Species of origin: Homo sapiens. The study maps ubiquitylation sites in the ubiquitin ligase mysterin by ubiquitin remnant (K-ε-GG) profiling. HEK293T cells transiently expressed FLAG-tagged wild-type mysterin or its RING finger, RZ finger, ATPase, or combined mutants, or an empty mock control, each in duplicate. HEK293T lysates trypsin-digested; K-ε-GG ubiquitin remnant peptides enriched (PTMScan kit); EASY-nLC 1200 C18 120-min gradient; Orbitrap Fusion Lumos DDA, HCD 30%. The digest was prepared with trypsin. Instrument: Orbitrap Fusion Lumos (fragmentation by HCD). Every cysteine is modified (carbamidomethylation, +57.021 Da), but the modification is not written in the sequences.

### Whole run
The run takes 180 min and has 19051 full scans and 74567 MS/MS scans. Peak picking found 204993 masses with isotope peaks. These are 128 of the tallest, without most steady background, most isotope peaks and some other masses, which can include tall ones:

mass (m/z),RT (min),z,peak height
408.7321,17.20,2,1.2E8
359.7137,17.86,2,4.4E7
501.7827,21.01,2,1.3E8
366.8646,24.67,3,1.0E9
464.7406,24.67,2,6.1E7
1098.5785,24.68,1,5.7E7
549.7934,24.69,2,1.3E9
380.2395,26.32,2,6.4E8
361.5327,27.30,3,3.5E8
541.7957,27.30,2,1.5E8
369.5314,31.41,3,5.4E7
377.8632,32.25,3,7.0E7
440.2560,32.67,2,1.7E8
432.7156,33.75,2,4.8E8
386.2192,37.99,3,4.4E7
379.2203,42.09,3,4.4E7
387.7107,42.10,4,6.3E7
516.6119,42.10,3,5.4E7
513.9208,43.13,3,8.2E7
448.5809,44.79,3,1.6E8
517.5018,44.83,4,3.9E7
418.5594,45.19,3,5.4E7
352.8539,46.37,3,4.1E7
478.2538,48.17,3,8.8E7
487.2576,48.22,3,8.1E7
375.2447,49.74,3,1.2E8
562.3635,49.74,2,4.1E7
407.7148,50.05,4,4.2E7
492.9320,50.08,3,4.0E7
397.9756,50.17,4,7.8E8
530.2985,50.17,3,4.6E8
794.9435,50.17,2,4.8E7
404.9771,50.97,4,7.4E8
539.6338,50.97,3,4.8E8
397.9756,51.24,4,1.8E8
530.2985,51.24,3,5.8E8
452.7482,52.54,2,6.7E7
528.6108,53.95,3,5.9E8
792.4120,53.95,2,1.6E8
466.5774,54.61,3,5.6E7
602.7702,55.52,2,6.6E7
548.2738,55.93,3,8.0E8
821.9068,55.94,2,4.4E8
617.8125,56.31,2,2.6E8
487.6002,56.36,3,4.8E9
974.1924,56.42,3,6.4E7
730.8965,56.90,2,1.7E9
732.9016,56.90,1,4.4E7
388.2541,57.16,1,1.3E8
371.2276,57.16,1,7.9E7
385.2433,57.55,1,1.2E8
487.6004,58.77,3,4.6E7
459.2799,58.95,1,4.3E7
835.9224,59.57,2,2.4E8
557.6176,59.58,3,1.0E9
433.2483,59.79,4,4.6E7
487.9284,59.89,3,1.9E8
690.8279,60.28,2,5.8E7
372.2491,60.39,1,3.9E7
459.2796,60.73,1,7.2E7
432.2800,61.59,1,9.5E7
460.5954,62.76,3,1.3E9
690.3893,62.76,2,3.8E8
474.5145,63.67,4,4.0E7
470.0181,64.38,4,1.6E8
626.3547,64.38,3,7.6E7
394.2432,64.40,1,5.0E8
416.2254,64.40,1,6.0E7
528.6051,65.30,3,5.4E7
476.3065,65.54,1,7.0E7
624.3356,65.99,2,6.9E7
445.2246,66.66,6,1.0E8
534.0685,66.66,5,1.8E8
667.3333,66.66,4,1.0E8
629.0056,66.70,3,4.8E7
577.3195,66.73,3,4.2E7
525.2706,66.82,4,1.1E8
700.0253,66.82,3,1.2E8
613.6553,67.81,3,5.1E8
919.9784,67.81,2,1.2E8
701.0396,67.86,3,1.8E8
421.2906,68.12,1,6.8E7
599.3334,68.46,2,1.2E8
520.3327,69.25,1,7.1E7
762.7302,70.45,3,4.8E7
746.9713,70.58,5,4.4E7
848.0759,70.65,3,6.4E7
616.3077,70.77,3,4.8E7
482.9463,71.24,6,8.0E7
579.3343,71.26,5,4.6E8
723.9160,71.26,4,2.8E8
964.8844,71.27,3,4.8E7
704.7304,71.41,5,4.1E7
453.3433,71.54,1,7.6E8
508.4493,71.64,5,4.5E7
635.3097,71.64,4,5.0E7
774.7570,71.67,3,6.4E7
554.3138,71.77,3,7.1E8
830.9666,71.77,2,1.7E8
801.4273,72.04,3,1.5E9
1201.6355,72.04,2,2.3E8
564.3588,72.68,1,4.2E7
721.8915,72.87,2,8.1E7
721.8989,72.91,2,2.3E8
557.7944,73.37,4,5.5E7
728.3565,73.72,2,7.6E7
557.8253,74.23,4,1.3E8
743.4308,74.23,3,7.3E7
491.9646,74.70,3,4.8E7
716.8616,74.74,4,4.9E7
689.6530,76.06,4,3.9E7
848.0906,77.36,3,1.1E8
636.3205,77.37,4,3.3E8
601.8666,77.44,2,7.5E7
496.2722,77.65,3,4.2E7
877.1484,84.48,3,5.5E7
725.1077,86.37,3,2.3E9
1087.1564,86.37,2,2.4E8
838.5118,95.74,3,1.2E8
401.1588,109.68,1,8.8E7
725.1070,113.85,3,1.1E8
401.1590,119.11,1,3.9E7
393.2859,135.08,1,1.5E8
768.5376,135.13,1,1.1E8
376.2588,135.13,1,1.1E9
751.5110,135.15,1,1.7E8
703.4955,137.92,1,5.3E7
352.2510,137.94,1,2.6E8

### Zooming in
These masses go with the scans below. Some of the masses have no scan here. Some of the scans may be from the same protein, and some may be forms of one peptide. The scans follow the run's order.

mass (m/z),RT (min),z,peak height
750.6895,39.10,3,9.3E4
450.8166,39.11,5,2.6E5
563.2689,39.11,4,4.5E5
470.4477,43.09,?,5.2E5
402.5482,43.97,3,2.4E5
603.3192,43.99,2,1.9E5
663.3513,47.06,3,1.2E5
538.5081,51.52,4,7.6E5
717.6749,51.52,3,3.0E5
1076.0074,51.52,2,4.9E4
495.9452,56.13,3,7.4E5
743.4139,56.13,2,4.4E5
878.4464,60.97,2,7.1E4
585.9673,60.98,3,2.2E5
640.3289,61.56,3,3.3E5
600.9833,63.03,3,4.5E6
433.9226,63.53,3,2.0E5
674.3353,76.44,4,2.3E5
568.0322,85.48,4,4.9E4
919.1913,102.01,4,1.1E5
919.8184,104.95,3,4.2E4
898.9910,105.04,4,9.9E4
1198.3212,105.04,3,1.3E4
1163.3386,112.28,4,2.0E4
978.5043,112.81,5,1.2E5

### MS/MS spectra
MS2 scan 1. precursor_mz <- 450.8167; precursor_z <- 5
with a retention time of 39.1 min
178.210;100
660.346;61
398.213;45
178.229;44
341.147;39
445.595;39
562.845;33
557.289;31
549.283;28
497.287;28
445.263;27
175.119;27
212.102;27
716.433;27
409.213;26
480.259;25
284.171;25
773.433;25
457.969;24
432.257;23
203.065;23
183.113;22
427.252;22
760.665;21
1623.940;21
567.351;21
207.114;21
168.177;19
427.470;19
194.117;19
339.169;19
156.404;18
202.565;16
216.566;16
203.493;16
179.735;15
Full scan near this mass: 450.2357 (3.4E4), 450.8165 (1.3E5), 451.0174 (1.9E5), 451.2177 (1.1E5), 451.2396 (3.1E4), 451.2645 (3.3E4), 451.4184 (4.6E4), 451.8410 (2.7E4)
Interpretation: NPHAAK[GG]DSSDPNELYVNHK
Certainty: probable
From: DNA-directed RNA polymerases I and III subunit RPAC1 (POLR1C, O15160)
Fragment annotation:
284.171 y2
398.213 y3
497.287 y4
660.346 y5
773.433 y6
557.289 y9++
212.102 b2
480.259 y4-NH3
341.147 int. PNE

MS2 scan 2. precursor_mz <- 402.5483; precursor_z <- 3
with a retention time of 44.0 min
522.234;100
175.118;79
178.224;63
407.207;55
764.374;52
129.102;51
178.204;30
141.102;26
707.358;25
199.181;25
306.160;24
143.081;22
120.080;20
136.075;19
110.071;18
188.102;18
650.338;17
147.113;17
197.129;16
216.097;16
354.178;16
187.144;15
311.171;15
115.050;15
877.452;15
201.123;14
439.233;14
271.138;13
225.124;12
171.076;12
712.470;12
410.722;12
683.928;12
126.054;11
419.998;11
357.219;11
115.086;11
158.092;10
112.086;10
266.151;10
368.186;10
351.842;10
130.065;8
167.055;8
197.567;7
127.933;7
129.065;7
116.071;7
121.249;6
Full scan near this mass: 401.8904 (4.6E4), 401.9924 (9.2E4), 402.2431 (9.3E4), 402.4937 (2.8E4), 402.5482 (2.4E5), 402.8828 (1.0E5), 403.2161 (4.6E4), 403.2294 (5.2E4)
Interpretation: NTLIK[GG]DTMR
Certainty: confident
From: Exportin-T (XPOT, O43592)
Fragment annotation:
175.118 y1
306.160 y2
407.207 y3
522.234 y4
764.374 y5
877.452 y6
439.233 y6++
216.097 b2
158.092 y1-NH3
311.171 b3-H2O
188.102 a2
112.086 imm R-NH3

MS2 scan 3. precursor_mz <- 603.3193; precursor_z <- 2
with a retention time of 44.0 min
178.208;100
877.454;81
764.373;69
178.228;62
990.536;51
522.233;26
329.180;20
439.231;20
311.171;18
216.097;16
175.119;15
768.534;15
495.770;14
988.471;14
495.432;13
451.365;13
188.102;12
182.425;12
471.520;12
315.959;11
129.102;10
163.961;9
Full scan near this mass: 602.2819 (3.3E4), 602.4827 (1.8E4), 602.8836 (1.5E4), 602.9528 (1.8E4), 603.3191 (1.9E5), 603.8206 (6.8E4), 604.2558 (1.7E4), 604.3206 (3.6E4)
Same neutral mass as scan 2, in a different charge state and at about the same time. Shared peaks include scan 2's b2, y1, y4, y5, y6 and y6++.
Interpretation: NTLIK[GG]DTMR
Certainty: confident
From: Exportin-T (XPOT, O43592)
Fragment annotation:
175.119 y1
522.233 y4
764.373 y5
877.454 y6
439.231 y6++
990.536 y7
495.770 y7++
216.097 b2
329.180 b3
311.171 b3-H2O
188.102 a2

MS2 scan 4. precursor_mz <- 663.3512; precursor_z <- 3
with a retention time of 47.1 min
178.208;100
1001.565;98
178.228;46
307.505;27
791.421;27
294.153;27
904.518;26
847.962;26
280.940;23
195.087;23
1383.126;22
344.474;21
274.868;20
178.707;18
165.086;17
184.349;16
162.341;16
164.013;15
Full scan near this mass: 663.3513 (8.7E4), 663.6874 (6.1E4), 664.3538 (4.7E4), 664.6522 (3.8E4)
Interpretation: HGVPPPCK[GG]PLASASISQK
Certainty: probable
From: Tyrosine-protein phosphatase non-receptor type 23 (PTPN23, Q9H3S7)
Fragment annotation:
791.421 y8
904.518 y9
1001.565 y10
847.962 y15++
195.087 b2
294.153 b3

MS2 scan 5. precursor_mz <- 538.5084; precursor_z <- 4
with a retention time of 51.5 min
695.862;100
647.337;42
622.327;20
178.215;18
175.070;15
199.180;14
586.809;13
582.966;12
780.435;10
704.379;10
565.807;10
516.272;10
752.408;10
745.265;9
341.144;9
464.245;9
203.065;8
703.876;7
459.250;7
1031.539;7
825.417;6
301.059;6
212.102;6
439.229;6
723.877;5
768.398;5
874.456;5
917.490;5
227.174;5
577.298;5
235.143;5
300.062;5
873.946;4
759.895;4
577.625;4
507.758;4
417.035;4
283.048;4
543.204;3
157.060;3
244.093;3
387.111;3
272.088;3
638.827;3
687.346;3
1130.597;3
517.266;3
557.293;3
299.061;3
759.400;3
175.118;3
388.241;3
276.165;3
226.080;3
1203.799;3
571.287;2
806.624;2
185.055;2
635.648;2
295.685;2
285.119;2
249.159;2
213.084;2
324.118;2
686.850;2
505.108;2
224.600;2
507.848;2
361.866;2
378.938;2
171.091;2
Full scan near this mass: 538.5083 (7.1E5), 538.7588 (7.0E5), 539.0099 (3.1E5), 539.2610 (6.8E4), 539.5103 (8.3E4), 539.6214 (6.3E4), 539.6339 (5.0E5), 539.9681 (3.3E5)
Interpretation: DSSDPNELYVNHK[GG]VYTR
Certainty: confident
From: DNA-directed RNA polymerases I and III subunit RPAC1 (POLR1C, O15160)
Fragment annotation:
175.118 y1
276.165 y2
439.229 y3
780.435 y5
917.490 y6
459.250 y6++
1031.539 y7
516.272 y7++
1130.597 y8
565.807 y8++
647.337 y9++
703.876 y10++
768.398 y11++
825.417 y12++
873.946 y13++
582.966 y13+++
203.065 b2
745.265 b7
507.758 y7-NH3++
557.293 y8-NH3++
638.827 y9-NH3++
759.400 y11-H2O++
759.895 y11-NH3++
185.055 b2-H2O
272.088 b3-H2O
387.111 b4-H2O
175.070 a2
341.144 int. PNE
704.379 y10++ 13C
874.456 y13++ 13C

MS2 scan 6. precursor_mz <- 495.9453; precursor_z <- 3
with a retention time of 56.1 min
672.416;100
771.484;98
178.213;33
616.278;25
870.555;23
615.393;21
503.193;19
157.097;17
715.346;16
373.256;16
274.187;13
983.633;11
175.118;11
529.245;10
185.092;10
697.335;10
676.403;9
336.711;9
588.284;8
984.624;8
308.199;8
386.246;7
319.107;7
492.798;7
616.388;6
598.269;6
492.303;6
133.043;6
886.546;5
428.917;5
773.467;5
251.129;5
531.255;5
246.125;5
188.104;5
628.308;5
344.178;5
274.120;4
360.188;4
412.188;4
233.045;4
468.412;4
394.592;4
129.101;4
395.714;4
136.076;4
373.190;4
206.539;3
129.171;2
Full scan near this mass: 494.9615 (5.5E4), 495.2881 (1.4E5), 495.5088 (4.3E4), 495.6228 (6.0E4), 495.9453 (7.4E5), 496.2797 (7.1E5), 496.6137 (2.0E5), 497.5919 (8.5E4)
Interpretation: SPSACLVVGK[GG]VVR
Certainty: confident
From: DNA-directed RNA polymerase I subunit RPA1 (POLR1A, O95602)
Fragment annotation:
175.118 y1
274.187 y2
373.256 y3
615.393 y4
308.199 y4++
672.416 y5
336.711 y5++
771.484 y6
386.246 y6++
870.555 y7
983.633 y8
185.092 b2
503.193 b5
616.278 b6
715.346 b7
598.269 b6-H2O
697.335 b7-H2O
157.097 a2
588.284 a6
246.125 int. CL-CO
274.120 int. CL
319.107 int. SAC
373.190 int. CLV
529.245 int. PSACL
628.308 int. PSACLV
133.043 imm C(cam)

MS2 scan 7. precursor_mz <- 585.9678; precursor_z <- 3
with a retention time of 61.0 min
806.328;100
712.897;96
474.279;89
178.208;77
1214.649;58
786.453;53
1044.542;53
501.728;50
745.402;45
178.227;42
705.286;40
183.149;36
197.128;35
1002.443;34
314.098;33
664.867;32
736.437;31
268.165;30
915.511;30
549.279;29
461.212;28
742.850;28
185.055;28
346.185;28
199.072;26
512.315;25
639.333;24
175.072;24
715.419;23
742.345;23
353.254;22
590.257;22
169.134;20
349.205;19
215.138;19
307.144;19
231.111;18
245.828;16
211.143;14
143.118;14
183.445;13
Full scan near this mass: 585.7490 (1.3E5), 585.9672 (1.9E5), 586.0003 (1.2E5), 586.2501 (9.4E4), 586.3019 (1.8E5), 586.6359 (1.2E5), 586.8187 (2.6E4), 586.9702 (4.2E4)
Interpretation: DSEPLGIEEAQIGK[GG]R
Certainty: confident
From: DNA-directed RNA polymerase I subunit RPA1 (POLR1A, O95602)
Fragment annotation:
474.279 y3
715.419 y5
786.453 y6
1044.542 y8
1214.649 y10
712.897 y12++
185.055 b2-H2O
314.098 b3-H2O
175.072 a2
268.165 int. PLG
639.333 int. PLGIEE

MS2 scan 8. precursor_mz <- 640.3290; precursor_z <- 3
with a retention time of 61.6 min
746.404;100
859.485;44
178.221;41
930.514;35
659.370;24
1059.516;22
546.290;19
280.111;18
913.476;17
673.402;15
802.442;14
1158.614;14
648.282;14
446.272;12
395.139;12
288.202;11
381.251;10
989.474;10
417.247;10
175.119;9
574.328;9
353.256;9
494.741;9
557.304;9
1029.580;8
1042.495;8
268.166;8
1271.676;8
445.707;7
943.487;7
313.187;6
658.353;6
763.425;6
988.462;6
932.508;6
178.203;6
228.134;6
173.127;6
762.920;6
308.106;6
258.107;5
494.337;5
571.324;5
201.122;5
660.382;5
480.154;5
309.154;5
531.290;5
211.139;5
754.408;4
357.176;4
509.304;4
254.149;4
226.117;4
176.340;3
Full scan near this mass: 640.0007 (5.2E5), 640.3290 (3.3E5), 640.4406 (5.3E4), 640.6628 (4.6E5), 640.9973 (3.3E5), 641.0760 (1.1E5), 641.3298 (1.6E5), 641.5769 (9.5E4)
Interpretation: CFSPGVIEVQEVQGK[GG]K
Certainty: probable
Competing matches: CFSPGVIEVQEVQGKK[GG], unlikely
Positional isomers that this scan does not fully resolve.
From: DNA-directed RNA polymerases I and III subunit RPAC1 (POLR1C, O15160)
Fragment annotation (top candidate):
446.272 y3
574.328 y4
673.402 y5
802.442 y6
930.514 y7
1029.580 y8
1158.614 y9
1271.676 y10
762.920 y13++
308.106 b2
395.139 b3
648.282 b6
989.474 b9
557.304 y4-NH3
913.476 y7-NH3
754.408 y13-NH3++
280.111 a2
254.149 int. PGV
357.176 int. EVQ
763.425 y13++ 13C

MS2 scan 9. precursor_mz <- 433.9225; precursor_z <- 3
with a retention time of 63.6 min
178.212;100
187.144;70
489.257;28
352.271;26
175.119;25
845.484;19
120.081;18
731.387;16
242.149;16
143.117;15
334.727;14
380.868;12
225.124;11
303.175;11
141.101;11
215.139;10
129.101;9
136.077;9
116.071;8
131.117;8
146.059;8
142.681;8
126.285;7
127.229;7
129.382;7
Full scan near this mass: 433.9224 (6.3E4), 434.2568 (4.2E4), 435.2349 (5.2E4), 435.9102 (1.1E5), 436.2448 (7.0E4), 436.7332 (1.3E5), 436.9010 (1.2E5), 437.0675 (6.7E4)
Interpretation: TLLQLK[GG]WQR
Certainty: confident
From: DNA-directed RNA polymerase I subunit RPA1 (POLR1A, O95602)
Fragment annotation:
175.119 y1
303.175 y2
489.257 y3
731.387 y4
215.139 b2
187.144 a2

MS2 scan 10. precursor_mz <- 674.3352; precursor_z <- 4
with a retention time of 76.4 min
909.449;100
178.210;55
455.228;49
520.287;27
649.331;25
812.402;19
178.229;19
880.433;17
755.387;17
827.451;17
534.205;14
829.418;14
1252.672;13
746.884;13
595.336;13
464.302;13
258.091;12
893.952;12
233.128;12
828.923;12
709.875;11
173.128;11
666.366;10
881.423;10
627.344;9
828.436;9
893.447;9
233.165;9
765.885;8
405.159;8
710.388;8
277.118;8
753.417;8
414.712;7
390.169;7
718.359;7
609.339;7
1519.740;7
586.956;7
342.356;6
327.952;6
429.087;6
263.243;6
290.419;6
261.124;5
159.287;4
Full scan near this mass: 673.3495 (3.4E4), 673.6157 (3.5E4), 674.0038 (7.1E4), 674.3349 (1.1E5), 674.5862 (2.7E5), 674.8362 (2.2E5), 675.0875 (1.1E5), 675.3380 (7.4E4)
Interpretation: RPPLMASGK[GG]SLPCFEPYEFTPR
Certainty: confident
From: DNA-directed RNA polymerase I subunit RPA1 (POLR1A, O95602)
Fragment annotation:
520.287 y4
649.331 y5
812.402 y6
909.449 y7
455.228 y7++
464.302 b4
595.336 b5
666.366 b6
753.417 b7
1252.672 b11
755.387 b13++
828.923 b14++
893.447 b15++
746.884 b13-NH3++
233.128 int. PY-CO
258.091 int. PC
261.124 int. PY
277.118 int. FE
390.169 int. EPY
405.159 int. PCF
534.205 int. PCFE
829.418 b14++ 13C
893.952 b15++ 13C

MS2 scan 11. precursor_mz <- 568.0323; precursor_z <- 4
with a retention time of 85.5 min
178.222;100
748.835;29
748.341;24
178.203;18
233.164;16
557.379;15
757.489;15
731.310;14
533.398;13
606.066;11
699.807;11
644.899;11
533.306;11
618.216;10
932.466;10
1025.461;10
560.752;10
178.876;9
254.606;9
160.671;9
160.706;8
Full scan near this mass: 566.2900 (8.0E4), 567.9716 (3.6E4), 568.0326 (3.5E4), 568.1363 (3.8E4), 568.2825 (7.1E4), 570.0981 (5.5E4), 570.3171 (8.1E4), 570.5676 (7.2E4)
Interpretation: FLTGIK[GG]PPEFFFHCMAGR
Certainty: possible
From: DNA-directed RNA polymerase I subunit RPA1 (POLR1A, O95602), if the peptide is right
Fragment annotation:
731.310 y6
1025.461 y8
699.807 y11++
748.341 y12++
233.164 a2

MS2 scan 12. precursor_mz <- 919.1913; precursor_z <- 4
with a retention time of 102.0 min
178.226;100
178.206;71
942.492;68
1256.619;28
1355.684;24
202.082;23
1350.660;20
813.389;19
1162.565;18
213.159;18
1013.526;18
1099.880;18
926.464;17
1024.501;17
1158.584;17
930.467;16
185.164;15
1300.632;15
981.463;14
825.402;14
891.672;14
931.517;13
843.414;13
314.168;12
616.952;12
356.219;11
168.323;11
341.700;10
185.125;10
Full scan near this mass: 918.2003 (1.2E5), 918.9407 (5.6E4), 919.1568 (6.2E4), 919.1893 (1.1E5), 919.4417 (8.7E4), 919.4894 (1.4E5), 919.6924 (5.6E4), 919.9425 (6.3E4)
Interpretation: SNSSPLQQMTFETSFQFLK[GG]QATMLGSHDELR isolated at M+1
Certainty: possible
From: DNA-directed RNA polymerase I subunit RPA1 (POLR1A, O95602), if the peptide is right
Fragment annotation:
813.389 y7
926.464 y8
930.467 y15++
1350.660 y22++
1099.880 y27+++
202.082 b2

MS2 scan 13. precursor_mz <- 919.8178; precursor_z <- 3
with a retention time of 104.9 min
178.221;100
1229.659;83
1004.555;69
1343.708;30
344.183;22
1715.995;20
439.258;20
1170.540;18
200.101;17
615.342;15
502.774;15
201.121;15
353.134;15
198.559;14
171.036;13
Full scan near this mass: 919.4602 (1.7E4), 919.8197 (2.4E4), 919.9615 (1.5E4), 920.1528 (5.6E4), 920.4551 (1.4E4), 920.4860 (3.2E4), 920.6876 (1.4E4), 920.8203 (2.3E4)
Interpretation: ETLISWLQAQMLNPQPEK[GG]TFIR
Certainty: possible
From: Exportin-T (XPOT, O43592), if the peptide is right
Fragment annotation:
1004.555 y7
502.774 y7++
1229.659 y9
615.342 y9++
1343.708 y10
344.183 b3
439.258 b4-H2O

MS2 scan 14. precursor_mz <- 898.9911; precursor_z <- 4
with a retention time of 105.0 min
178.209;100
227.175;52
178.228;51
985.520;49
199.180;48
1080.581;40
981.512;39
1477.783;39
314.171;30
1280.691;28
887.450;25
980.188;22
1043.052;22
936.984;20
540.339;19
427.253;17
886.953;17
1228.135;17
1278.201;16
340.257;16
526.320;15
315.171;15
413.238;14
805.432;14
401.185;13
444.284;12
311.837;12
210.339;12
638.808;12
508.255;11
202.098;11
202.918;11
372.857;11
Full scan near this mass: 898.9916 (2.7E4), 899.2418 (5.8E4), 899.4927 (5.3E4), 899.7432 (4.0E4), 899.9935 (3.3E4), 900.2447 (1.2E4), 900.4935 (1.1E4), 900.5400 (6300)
Interpretation: ILLAEVPTMAVEK[GG]VLVYNNTSIVQDEILAHR
Certainty: probable
From: DNA-directed RNA polymerases I and III subunit RPAC1 (POLR1C, O15160)
Fragment annotation:
981.512 y8
1080.581 y9
1280.691 y11
886.953 y15++
1228.135 y20++
1477.783 y25++
985.520 y25+++
227.175 b2
340.257 b3
540.339 b5
199.180 a2
314.171 int. LAE
401.185 int. PTMA
413.238 int. LAEV
427.253 int. LLAE
887.450 y15++ 13C

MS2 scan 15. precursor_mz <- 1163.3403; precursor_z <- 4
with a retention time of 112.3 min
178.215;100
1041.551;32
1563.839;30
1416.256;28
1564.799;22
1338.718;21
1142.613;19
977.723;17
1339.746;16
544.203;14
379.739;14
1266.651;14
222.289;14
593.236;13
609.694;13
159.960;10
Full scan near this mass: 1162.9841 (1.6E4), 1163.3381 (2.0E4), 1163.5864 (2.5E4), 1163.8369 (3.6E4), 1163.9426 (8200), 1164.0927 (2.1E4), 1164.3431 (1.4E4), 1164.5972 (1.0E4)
Interpretation: SVICPDMYINTNEIGIPMVFATK[GG]LTYPQPVTPWNVQELR isolated at M+1
Certainty: possible
From: DNA-directed RNA polymerase I subunit RPA1 (POLR1A, O95602), if the peptide is right
Fragment annotation:
1041.551 y8
1142.613 y9
1338.718 y11
1563.839 y13

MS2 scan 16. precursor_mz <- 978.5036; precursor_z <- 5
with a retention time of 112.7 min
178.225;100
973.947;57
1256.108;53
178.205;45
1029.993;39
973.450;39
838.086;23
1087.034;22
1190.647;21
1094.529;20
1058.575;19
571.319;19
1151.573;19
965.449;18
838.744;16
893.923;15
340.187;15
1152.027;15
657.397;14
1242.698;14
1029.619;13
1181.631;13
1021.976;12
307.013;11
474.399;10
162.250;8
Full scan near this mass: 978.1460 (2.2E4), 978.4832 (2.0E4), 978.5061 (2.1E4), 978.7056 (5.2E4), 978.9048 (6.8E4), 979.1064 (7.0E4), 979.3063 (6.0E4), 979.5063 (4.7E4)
Interpretation: unidentified

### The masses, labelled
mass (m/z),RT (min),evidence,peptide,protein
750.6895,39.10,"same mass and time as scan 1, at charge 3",NPHAAK[GG]DSSDPNELYVNHK,POLR1C
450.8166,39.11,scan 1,NPHAAK[GG]DSSDPNELYVNHK,POLR1C
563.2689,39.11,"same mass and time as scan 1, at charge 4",NPHAAK[GG]DSSDPNELYVNHK,POLR1C
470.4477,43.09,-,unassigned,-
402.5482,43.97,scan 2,NTLIK[GG]DTMR,XPOT
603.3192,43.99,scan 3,NTLIK[GG]DTMR,XPOT
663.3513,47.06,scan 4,HGVPPPCK[GG]PLASASISQK,PTPN23
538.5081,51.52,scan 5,DSSDPNELYVNHK[GG]VYTR,POLR1C
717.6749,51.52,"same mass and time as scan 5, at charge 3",DSSDPNELYVNHK[GG]VYTR,POLR1C
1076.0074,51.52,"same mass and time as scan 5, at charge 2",DSSDPNELYVNHK[GG]VYTR,POLR1C
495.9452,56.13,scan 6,SPSACLVVGK[GG]VVR,POLR1A
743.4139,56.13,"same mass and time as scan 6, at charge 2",SPSACLVVGK[GG]VVR,POLR1A
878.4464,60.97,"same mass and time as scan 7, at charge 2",DSEPLGIEEAQIGK[GG]R,POLR1A
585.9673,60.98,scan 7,DSEPLGIEEAQIGK[GG]R,POLR1A
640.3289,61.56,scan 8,CFSPGVIEVQEVQGK[GG]K (site uncertain),POLR1C
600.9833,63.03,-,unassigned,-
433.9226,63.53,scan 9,TLLQLK[GG]WQR,POLR1A
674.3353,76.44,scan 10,RPPLMASGK[GG]SLPCFEPYEFTPR,POLR1A
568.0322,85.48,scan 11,FLTGIK[GG]PPEFFFHCMAGR (uncertain),"POLR1A, if the peptide is right"
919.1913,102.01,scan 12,SNSSPLQQMTFETSFQFLK[GG]QATMLGSHDELR isolated at M+1 (uncertain),"POLR1A, if the peptide is right"
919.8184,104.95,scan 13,ETLISWLQAQMLNPQPEK[GG]TFIR (uncertain),"XPOT, if the peptide is right"
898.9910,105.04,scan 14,ILLAEVPTMAVEK[GG]VLVYNNTSIVQDEILAHR,POLR1C
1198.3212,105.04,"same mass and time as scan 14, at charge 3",ILLAEVPTMAVEK[GG]VLVYNNTSIVQDEILAHR,POLR1C
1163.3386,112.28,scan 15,SVICPDMYINTNEIGIPMVFATK[GG]LTYPQPVTPWNVQELR isolated at M+1 (uncertain),"POLR1A, if the peptide is right"
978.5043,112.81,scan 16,unassigned,-

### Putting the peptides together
- Scans 1, 5, 8 and 14: 4 peptides of DNA-directed RNA polymerases I and III subunit RPAC1 (POLR1C, O15160). These scans cover residues 79-109, 149-171 and 256-271 of its 346 residues.
- Scans 6, 7, 9 and 10: 4 peptides of DNA-directed RNA polymerase I subunit RPA1 (POLR1A, O95602). These scans cover residues 239-253, 925-946, 1194-1202 and 1695-1707 of its 1720 residues. Scans 11, 12 and 15 may belong here too.